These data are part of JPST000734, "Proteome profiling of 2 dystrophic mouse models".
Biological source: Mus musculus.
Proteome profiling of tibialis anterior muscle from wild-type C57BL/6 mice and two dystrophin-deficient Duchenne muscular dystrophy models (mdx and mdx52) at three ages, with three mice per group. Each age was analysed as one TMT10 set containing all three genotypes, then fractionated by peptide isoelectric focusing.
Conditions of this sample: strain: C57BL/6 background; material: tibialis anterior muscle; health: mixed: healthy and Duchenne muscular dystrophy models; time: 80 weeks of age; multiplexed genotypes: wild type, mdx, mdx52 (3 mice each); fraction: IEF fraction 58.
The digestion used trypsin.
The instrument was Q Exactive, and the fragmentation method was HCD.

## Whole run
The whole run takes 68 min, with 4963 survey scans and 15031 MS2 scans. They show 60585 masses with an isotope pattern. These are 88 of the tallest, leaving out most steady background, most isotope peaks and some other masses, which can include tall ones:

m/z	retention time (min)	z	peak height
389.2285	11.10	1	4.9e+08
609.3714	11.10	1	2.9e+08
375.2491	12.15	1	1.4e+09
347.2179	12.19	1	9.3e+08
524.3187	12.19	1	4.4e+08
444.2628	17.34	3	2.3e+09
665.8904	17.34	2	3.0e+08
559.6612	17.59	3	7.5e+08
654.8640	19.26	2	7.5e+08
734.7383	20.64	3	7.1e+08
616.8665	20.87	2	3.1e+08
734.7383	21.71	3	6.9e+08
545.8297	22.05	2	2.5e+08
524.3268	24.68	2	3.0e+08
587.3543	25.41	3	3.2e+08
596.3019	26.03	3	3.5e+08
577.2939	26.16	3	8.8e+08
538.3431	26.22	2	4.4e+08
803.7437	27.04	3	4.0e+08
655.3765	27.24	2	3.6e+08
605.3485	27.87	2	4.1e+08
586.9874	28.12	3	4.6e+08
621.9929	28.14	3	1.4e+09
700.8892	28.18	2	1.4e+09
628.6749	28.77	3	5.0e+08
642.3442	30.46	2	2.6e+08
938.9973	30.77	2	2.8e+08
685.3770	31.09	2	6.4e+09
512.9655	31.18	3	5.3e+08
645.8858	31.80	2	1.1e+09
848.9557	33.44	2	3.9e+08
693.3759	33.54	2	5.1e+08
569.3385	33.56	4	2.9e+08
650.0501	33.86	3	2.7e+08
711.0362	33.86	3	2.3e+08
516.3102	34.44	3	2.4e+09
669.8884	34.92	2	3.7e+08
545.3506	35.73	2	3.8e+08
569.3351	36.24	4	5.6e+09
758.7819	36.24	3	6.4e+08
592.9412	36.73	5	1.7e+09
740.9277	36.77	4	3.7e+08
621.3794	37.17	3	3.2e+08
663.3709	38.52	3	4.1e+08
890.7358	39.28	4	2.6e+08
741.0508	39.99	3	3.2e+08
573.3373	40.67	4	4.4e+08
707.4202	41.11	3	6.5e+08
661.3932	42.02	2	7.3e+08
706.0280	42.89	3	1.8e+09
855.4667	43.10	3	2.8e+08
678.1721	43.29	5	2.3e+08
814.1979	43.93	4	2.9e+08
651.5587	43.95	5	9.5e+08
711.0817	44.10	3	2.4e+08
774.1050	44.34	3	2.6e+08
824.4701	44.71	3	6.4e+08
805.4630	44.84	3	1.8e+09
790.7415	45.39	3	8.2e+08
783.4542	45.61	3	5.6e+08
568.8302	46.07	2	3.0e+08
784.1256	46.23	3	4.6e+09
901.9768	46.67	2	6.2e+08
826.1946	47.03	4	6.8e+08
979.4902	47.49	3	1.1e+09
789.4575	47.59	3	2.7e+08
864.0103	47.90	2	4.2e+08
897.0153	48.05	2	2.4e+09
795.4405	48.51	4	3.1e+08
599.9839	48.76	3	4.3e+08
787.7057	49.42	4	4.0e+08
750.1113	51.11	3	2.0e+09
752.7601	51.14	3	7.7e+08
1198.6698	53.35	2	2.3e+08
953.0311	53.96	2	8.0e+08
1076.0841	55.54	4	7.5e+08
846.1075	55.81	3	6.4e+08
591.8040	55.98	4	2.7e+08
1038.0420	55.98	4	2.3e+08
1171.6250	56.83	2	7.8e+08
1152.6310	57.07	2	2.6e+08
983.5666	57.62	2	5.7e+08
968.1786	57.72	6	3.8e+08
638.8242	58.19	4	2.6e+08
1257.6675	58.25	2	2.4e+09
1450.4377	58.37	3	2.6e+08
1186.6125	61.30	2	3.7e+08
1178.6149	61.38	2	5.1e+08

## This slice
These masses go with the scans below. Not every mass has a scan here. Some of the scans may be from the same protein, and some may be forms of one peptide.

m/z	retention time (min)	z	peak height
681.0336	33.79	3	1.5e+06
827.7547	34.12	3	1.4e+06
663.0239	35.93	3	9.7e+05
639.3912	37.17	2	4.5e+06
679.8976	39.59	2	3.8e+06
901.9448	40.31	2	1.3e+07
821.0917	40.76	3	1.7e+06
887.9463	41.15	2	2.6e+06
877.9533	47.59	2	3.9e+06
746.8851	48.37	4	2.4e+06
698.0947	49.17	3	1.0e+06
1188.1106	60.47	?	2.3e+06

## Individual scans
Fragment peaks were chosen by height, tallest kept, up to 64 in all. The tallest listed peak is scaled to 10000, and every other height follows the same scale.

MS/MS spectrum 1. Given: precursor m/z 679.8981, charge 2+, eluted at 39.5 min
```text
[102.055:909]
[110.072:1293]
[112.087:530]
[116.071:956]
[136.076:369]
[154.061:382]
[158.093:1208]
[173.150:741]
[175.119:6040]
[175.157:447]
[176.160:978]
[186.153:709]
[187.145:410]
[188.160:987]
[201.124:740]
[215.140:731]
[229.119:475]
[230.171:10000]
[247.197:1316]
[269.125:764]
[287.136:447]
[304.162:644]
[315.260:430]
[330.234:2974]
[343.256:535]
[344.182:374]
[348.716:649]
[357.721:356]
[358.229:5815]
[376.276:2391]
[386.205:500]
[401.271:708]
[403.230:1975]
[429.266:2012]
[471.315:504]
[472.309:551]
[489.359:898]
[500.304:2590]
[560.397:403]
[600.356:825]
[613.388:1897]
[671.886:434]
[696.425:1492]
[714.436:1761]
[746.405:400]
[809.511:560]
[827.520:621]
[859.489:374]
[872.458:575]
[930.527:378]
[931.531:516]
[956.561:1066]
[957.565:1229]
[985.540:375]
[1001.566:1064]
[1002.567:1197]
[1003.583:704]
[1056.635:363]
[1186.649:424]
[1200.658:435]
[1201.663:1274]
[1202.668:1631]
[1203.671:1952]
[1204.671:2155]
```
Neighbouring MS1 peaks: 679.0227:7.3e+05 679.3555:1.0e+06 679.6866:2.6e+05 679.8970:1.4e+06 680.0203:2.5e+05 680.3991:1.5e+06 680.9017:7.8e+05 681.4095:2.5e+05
Explained peaks:
ion	m/z
y1 +R	175.12
y2 +E	304.16
y3 +V	403.23
y6 +TLE	746.41
y7 +L	859.49
y8 +A	930.53
y9 +A	1001.57
b1 +[TMT6plex]-Q	358.23
b2 +A	429.27
b3 +A	500.30
b4 +L	613.39
b5 +T	714.44
b6 +L	827.52
b7 +E	956.56
y1-NH3	158.09
y2-NH3	287.14
y3-NH3	386.21
b5-H2O	696.43
b6-H2O	809.51
a1	330.23
a2	401.27
a3	472.31
int. LT-CO	187.15
int. EV-CO	201.12
int. LT	215.14
int. EV	229.12
int. TLE	344.18
immonium E	102.06
immonium R-NH3	112.09
intact tag	230.17
b7 M+1	957.57
y9 M+1	1002.57
First choice: [TMT6plex]-QAALTLEVER, confident, 99%
From: TBC1 domain family member 1 (Tbc1d1, Q60949)

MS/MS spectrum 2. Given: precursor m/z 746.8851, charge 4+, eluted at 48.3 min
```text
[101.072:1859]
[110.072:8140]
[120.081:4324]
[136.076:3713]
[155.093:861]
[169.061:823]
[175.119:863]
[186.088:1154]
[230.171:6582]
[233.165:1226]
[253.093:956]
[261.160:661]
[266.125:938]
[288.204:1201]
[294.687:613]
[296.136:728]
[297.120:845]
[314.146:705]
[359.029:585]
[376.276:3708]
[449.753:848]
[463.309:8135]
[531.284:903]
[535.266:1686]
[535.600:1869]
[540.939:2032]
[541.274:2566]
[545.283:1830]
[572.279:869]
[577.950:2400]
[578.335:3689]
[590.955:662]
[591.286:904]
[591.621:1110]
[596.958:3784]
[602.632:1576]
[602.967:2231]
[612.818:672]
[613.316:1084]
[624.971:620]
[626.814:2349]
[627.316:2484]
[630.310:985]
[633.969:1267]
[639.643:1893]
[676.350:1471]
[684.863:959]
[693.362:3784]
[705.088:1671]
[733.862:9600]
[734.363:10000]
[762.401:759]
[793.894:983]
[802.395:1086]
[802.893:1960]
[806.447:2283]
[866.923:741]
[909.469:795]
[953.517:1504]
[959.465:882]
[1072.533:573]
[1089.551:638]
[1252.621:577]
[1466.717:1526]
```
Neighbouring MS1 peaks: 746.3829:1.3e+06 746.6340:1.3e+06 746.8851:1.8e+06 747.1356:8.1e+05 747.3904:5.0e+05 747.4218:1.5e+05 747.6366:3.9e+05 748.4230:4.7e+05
Explained peaks:
ion	m/z
y1 +K[TMT6plex]	376.28
y2 +S	463.31
y3 +D	578.34
y4 +D	693.36
y5 +L	806.45
y6 +F	953.52
b6	1089.55
b6^2	545.28
b7 +Y	1252.62
b7^2	626.81
b8^2 +V	676.35
b9 +D	1466.72
b9^2	733.86
b10^2 +H	802.40
b10^3	535.27
b11^3 +Q	577.95
b12^3 +G	596.96
b13^3 +Q	639.64
b4-NH3	762.40
b5-NH3	909.47
b6-NH3	1072.53
int. QG	186.09
int. LF-CO	233.17
int. DH	253.09
int. LF	261.16
int. HQ	266.13
int. QGQ	314.15
immonium Q	101.07
immonium H	110.07
immonium F	120.08
immonium Y	136.08
intact tag	230.17
b10^3 M+1	535.60
b7^2 M+1	627.32
b9^2 M+1	734.36
b10^2 M+1	802.89
First choice: [TMT6plex]-TREYFYYVDHQGQLFLDDSK[TMT6plex] picked at isotope +2, confident, 98%
From: UPF0598 protein C8orf82 homolog (Q8VE95)

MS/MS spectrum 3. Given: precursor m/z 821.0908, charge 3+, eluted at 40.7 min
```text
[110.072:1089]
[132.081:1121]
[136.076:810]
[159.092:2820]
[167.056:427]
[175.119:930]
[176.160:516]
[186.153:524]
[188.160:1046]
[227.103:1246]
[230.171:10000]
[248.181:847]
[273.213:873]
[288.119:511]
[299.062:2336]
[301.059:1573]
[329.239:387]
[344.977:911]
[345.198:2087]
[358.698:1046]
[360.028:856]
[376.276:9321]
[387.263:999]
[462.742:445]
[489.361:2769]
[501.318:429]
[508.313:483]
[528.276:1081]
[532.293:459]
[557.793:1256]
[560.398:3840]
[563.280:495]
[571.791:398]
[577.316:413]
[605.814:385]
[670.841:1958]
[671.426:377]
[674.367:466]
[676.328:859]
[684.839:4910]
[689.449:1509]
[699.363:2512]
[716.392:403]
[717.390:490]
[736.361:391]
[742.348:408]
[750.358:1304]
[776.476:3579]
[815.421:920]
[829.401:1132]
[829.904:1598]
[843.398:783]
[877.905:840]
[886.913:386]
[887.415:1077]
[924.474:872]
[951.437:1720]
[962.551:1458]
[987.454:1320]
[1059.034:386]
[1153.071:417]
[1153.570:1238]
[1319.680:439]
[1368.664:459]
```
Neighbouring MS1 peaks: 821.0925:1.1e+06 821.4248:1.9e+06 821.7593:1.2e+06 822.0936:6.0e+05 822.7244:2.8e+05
Explained peaks:
ion	m/z
y1 +K[TMT6plex]	376.28
y2 +I	489.36
y3 +A	560.40
y5 +SE	776.48
y6 +W	962.55
y9 +PEM	1319.68
y17^2	1059.03
b1 +[TMT6plex]-D	345.20
b4 +NTR	716.39
b4^2	358.70
b8^2	528.28
b9^2 +S	571.79
b11 +PE	1368.66
b11^2	684.84
b12^2 +M	750.36
b13^2 +W	843.40
b14^2 +S	886.91
b15^2 +E	951.44
y4-H2O	671.43
b4-NH3	699.36
b7-NH3	924.47
b7-NH3^2	462.74
b9-NH3^2	563.28
b11-NH3^2	676.33
b14-H2O^2	877.91
a3	532.29
p-NH3^3	815.42
int. PE	227.10
int. SEA	288.12
immonium W	159.09
intact tag	230.17
First choice: [TMT6plex]-DNTRPGANSPEMWSEAIK[TMT6plex], confident, 99%
From: ATP-dependent RNA helicase DDX1 (Ddx1, Q91VR5)

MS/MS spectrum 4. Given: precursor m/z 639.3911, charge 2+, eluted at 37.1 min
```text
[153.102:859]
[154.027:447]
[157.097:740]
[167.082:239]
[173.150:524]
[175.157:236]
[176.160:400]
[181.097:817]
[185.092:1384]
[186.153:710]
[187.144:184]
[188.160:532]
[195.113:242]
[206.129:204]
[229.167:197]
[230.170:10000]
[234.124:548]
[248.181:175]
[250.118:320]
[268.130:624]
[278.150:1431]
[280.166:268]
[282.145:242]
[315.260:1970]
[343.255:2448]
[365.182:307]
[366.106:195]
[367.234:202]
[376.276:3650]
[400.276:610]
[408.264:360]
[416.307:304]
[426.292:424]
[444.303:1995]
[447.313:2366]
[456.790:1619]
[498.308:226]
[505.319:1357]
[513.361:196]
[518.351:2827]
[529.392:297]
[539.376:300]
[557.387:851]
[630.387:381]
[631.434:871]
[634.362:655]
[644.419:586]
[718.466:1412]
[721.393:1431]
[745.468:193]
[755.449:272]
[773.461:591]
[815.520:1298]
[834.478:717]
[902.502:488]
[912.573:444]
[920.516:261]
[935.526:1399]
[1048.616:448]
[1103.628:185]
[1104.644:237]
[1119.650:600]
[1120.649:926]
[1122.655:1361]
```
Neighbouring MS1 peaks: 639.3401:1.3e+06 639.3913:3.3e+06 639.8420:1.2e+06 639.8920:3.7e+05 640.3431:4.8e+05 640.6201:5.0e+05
Explained peaks:
ion	m/z
y1 +K[TMT6plex]	376.28
y2 +E	505.32
y3 +E	634.36
y4 +S	721.39
y5 +L	834.48
y6 +T	935.53
b1 +[TMT6plex]-L	343.26
b2 +T	444.30
b3 +L	557.39
b4 +S	644.42
b5 +E	773.46
b6 +E	902.50
b2-H2O	426.29
b3-H2O	539.38
b5-H2O	755.45
a1	315.26
a2	416.31
a3	529.39
a5	745.47
p-H2O^2	630.39
intact tag	230.17
First choice: [TMT6plex]-LTLSEEK[TMT6plex], confident, 99%
From: ATP-binding cassette sub-family D member 2 (Abcd2, Q61285)

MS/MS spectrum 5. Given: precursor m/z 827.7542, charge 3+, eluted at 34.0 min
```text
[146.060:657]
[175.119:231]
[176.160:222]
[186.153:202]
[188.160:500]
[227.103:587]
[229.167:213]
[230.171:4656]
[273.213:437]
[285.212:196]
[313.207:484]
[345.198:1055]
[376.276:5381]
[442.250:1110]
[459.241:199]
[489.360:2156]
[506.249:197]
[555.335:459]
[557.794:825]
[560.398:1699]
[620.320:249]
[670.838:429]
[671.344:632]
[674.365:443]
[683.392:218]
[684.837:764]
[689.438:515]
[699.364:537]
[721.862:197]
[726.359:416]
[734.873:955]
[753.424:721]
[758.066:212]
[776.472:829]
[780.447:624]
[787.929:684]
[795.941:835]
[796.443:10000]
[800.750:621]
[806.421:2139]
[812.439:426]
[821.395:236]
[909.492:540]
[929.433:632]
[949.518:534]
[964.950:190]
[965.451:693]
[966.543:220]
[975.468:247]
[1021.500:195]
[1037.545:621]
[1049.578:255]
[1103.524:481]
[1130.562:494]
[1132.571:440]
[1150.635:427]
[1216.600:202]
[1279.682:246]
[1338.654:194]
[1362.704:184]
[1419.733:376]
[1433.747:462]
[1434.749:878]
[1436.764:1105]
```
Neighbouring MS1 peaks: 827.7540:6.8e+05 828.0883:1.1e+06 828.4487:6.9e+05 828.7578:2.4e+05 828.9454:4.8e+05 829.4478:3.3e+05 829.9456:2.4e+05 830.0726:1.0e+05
Relative to scan 3, this peptide measures about 19.99 Da heavier. Shared peaks include that scan's b1, b11^2, y1, y2, y3 and y5.
Explained peaks:
ion	m/z
y1 +K[TMT6plex]	376.28
y2 +I	489.36
y3 +A	560.40
y4 +E	689.44
y5 +S	776.47
y6 +W[Trp->Kynurenin]	966.54
b1 +[TMT6plex]-D	345.20
b2 +N	459.24
b10^2	620.32
b11^2 +E	684.84
y6-NH3	949.52
y7-CH4SO	1049.58
y10-CH4SO	1362.70
b4-NH3	699.36
p-CH4SO^3	806.42
intact tag	230.17
First choice: [TMT6plex]-DNTRPGANSPEM[Oxidation]W[Trp->Kynurenin]SEAIK[TMT6plex], fairly confident, 85% or another sequence or form, doubtful, 15%
From: ATP-dependent RNA helicase DDX1 (Ddx1, Q91VR5)

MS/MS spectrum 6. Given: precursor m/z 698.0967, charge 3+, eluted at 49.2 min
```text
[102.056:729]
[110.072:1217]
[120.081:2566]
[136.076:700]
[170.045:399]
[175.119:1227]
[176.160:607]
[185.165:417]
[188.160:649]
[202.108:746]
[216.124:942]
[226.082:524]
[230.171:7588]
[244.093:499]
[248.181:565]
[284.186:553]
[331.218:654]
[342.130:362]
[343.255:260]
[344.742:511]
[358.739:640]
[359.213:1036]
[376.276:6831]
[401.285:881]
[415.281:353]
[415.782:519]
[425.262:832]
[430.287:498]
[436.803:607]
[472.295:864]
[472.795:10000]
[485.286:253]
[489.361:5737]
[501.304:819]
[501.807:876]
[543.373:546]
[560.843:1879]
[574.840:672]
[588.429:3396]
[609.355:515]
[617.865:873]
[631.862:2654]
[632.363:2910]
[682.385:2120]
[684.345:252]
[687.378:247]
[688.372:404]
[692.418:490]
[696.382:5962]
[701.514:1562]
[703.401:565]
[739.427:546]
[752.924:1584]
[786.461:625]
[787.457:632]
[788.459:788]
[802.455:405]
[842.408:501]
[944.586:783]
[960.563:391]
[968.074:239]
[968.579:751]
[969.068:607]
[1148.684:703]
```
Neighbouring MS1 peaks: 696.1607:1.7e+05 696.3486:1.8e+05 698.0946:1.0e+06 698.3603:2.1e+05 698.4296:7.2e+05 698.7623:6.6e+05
Explained peaks:
ion	m/z
y1 +K[TMT6plex]	376.28
y2 +I	489.36
y3 +V	588.43
y4 +L	701.51
y5^2 +E	415.78
y9^2	632.36
b1 +[TMT6plex]-E	359.21
b2^2 +K[TMT6plex]	358.74
b3^2 +L	415.28
b4 +D	944.59
b4^2	472.80
b5^2 +G	501.30
b6^2 +F	574.84
b7^2 +N	631.86
b8^2 +E	696.38
b9^2 +L	752.92
b10^2 +V	802.46
b8-H2O^2	687.38
a1	331.22
p-NH3^3	692.42
int. NE-H2O	226.08
int. NE	244.09
immonium E	102.06
immonium F	120.08
intact tag	230.17
b5^2 M+1	501.81
First choice: [TMT6plex]-EK[TMT6plex]LDGFNELVIK[TMT6plex], confident, 99%
From: Pericentrin (Pcnt, P48725)

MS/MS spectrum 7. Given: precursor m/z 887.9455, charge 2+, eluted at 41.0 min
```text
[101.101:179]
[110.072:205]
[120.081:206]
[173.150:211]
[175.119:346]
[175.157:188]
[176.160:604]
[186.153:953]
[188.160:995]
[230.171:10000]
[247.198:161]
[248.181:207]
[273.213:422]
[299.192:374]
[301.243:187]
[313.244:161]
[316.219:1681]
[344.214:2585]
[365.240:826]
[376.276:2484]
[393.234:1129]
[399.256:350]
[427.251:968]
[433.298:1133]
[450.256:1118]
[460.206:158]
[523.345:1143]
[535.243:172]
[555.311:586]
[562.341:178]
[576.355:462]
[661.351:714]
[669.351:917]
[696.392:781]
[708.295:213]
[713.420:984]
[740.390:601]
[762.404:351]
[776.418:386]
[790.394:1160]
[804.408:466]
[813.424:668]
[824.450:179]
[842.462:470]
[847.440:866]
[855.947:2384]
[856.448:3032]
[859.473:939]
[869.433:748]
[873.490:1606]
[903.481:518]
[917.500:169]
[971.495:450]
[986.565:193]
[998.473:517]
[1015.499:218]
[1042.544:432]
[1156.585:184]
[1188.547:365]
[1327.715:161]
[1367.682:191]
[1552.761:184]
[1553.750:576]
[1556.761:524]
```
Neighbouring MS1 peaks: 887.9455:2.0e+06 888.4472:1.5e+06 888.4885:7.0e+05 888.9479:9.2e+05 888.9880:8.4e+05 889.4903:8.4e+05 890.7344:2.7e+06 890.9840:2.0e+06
Explained peaks:
ion	m/z
y1 +K[TMT6plex]	376.28
y2 +F	523.35
y3 +W[Trp->Kynurenin]	713.42
y4 +E	842.46
y6 +AE	1042.54
y7 +N	1156.59
b1 +[TMT6plex]-N	344.21
y3-NH3	696.39
y4-H2O	824.45
y9-CH4SO	1367.68
b2-CH4SO	427.25
b3-CH4SO	555.31
b4-CH4SO	669.35
b5-CH4SO	740.39
b6-CH4SO	869.43
b7-CH4SO	998.47
b8-CH4SO	1188.55
a1	316.22
p-CH4SO^2	855.95
immonium F	120.08
intact tag	230.17
p-CH4SO^2 M+1	856.45
First choice: [TMT6plex]-NM[Oxidation]QNAEEW[Trp->Kynurenin]FK[TMT6plex], fairly confident, 90%
From: Neurofilament light polypeptide (Nefl, P08551)

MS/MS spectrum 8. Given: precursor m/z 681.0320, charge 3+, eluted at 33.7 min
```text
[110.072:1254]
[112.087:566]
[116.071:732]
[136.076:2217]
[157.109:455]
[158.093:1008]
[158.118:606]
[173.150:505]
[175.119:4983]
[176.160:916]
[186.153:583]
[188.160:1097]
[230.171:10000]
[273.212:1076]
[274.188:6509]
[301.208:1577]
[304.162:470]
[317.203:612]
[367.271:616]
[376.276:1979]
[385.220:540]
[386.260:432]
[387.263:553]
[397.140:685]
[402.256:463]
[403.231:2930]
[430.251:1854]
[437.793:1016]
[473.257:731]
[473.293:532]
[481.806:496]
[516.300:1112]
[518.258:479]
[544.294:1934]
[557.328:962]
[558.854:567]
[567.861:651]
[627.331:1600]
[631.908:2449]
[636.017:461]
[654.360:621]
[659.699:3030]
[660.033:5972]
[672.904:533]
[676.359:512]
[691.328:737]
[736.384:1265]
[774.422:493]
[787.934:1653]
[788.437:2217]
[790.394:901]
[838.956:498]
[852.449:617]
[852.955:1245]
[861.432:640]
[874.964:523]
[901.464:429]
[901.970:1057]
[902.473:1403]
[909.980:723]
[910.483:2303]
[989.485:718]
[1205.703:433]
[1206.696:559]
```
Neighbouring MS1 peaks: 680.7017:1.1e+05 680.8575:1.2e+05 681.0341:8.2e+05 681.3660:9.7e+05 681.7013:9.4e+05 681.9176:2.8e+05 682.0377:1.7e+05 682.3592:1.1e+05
Explained peaks:
ion	m/z
y1 +R	175.12
y2 +V	274.19
y3 +E	403.23
y4 +D	518.26
b1 +[TMT6plex]-A	301.21
b2 +E	430.25
b3 +N	544.29
b4 +M[Oxidation]	691.33
y1-H2O	157.11
y1-NH3	158.09
y3-H2O	385.22
b4-CH4SO	627.33
b5-CH4SO	790.39
b6-CH4SO	861.43
b7-CH4SO	989.49
a1	273.21
a2	402.26
a3	516.30
p-CH4SO^3	659.70
immonium R-NH3	112.09
immonium Y	136.08
intact tag	230.17
p-CH4SO^3 M+1	660.03
First choice: [TMT6plex]-AENM[Oxidation]YAQIK[TMT6plex]DEVR, confident, 99%
From: Microtubule-actin cross-linking factor 1, isoforms 1/2/3/4 (Macf1, Q9QXZ0)

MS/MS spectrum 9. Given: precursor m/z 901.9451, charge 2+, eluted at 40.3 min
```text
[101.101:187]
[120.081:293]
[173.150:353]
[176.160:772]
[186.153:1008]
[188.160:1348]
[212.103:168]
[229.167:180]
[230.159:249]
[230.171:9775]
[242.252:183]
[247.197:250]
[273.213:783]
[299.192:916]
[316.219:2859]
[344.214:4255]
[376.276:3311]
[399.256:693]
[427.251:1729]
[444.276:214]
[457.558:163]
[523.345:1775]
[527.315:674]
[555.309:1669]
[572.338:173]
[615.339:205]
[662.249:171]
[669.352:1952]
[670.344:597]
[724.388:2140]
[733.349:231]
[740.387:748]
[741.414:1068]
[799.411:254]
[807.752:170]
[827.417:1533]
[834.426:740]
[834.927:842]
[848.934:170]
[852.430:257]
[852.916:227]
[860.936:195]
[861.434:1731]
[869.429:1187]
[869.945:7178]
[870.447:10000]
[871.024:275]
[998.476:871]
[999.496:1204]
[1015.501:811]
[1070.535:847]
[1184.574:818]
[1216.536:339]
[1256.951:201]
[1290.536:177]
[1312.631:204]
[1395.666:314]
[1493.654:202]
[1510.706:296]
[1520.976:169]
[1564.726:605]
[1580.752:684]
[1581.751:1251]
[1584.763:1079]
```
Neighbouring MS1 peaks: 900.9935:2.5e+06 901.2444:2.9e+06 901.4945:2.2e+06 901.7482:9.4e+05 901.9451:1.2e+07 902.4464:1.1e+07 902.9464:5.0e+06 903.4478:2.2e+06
Compared with scan 7, the neutral mass is about 28.00 Da heavier. Recurring here: that scan's b1, y1 and y2. Shifted by that mass: scan 7's y3 to 741.41, y4 to 870.45, y6 to 1070.54, y7 to 1184.57.
Explained peaks:
ion	m/z
y1 +K[TMT6plex]	376.28
y2 +F	523.35
y3 +W[Dioxidation]	741.41
y4 +E	870.45
y5 +E	999.50
y6 +A	1070.54
y7 +N	1184.57
y8 +Q	1312.63
b1 +[TMT6plex]-N	344.21
b4 +M[Oxidation]QN	733.35
y3-NH3	724.39
y4-H2O	852.43
y9-CH4SO	1395.67
b2-CH4SO	427.25
b3-CH4SO	555.31
b4-CH4SO	669.35
b5-CH4SO	740.39
b6-CH4SO	869.43
b7-CH4SO	998.48
b8-CH4SO	1216.54
a1	316.22
p-CH4SO^2	869.95
immonium F	120.08
intact tag	230.17
First choice: [TMT6plex]-NM[Oxidation]QNAEEW[Dioxidation]FK[TMT6plex], fairly confident, 90%
From: Neurofilament light polypeptide (Nefl, P08551)

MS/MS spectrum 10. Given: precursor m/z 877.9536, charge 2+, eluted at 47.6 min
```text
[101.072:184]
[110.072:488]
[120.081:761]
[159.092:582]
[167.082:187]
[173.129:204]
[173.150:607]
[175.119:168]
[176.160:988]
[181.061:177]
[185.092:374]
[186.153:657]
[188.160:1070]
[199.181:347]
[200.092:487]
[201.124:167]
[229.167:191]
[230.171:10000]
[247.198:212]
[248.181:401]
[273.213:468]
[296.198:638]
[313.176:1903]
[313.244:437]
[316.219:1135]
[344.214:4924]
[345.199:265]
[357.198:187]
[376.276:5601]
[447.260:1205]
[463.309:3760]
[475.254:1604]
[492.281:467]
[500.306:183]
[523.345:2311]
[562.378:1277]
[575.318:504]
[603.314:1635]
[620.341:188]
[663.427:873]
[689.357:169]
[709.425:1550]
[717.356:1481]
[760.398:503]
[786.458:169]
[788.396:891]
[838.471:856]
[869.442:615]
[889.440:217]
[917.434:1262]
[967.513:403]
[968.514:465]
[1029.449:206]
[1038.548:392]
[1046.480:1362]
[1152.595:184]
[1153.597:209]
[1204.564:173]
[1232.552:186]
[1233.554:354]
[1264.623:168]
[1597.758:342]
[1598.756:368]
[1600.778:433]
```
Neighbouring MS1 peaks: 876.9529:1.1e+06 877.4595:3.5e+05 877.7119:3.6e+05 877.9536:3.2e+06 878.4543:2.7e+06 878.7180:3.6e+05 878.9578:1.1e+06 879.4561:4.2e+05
Against scan 7, the neutral mass is about 19.98 Da lighter. Shared peaks include that scan's b1, y1 and y2.
Explained peaks:
ion	m/z
y1 +K[TMT6plex]	376.28
y2 +F	523.35
y3 +W	709.43
y4 +E	838.47
y5 +E	967.51
y6 +A	1038.55
y7 +N	1152.60
b1 +[TMT6plex]-N	344.21
b2 +M	475.25
b3 +Q	603.31
b4 +N	717.36
b5 +A	788.40
b6 +E	917.43
b7 +E	1046.48
b8 +W	1232.55
b7-NH3	1029.45
a1	316.22
a2	447.26
a3	575.32
a4	689.36
a5	760.40
a6	889.44
a8	1204.56
p-NH3^2	869.44
immonium Q	101.07
immonium F	120.08
immonium W	159.09
intact tag	230.17
y5 M+1	968.51
y7 M+1	1153.60
First choice: [TMT6plex]-NMQNAEEWFK[TMT6plex], confident, 99%
From: Neurofilament light polypeptide (Nefl, P08551)

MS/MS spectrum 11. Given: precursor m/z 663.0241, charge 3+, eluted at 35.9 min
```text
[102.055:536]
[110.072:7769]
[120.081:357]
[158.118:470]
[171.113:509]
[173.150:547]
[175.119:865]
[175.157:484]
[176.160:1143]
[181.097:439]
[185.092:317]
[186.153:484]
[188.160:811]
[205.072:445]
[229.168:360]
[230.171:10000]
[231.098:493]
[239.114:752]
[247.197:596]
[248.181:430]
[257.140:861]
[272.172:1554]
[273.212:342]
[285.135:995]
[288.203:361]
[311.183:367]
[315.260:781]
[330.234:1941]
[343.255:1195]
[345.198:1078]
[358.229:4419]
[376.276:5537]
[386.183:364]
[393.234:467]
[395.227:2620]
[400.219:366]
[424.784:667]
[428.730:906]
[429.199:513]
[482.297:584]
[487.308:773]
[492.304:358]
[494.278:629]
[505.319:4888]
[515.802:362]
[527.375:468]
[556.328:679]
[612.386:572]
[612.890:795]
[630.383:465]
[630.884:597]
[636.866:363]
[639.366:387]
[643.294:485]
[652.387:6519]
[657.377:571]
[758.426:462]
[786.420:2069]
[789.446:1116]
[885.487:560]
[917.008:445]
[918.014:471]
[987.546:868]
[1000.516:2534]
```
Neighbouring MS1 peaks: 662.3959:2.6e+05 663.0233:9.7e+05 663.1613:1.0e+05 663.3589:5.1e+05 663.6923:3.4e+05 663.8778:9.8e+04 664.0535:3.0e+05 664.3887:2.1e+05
Explained peaks:
ion	m/z
y1 +K[TMT6plex]	376.28
y2 +E	505.32
y3 +F	652.39
y4 +H	789.45
y4^2	395.23
y6 +PT	987.55
y6^2	494.28
b1 +[TMT6plex]-Q	358.23
b3 +PT	556.33
b4 +T	657.38
b5 +E	786.42
b6 +V	885.49
b7 +D	1000.52
y2-H2O	487.31
b4-H2O	639.37
a1	330.23
a5	758.43
int. TE	231.10
int. TH	239.11
int. HF-CO	257.14
int. HF	285.14
int. THF	386.18
int. PTTE	429.20
int. PTTEVD	643.29
immonium E	102.06
immonium H	110.07
immonium F	120.08
intact tag	230.17
First choice: [TMT6plex]-QPTTEVDPTHFEK[TMT6plex], confident, 99%
From: Tyrosine-protein kinase JAK1 (Jak1, P52332)

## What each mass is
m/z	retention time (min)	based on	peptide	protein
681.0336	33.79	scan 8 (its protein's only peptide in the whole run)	[TMT6plex]-AENM[Oxidation]YAQIK[TMT6plex]DEVR	Macf1 (rests on one peptide)
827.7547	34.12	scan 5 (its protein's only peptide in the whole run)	[TMT6plex]-DNTRPGANSPEM[Oxidation]W[Trp->Kynurenin]SEAIK[TMT6plex]	Ddx1 (rests on one peptide)
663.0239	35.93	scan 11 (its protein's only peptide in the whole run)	[TMT6plex]-QPTTEVDPTHFEK[TMT6plex]	Jak1 (rests on one peptide)
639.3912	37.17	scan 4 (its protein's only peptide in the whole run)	[TMT6plex]-LTLSEEK[TMT6plex]	Abcd2 (rests on one peptide)
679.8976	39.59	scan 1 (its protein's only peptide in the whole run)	[TMT6plex]-QAALTLEVER	Tbc1d1 (rests on one peptide)
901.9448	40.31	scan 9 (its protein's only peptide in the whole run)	[TMT6plex]-NM[Oxidation]QNAEEW[Dioxidation]FK[TMT6plex]	Nefl (rests on one peptide)
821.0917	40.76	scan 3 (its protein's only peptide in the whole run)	[TMT6plex]-DNTRPGANSPEMWSEAIK[TMT6plex]	Ddx1 (rests on one peptide)
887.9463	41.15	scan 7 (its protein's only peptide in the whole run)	[TMT6plex]-NM[Oxidation]QNAEEW[Trp->Kynurenin]FK[TMT6plex]	Nefl (rests on one peptide)
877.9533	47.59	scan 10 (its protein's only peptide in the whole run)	[TMT6plex]-NMQNAEEWFK[TMT6plex]	Nefl (rests on one peptide)
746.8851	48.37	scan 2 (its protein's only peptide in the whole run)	[TMT6plex]-TREYFYYVDHQGQLFLDDSK[TMT6plex] picked at isotope +2	UPF0598 protein C8orf82 homolog (Q8VE95) (rests on one peptide)
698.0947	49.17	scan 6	[TMT6plex]-EK[TMT6plex]LDGFNELVIK[TMT6plex]	Pcnt
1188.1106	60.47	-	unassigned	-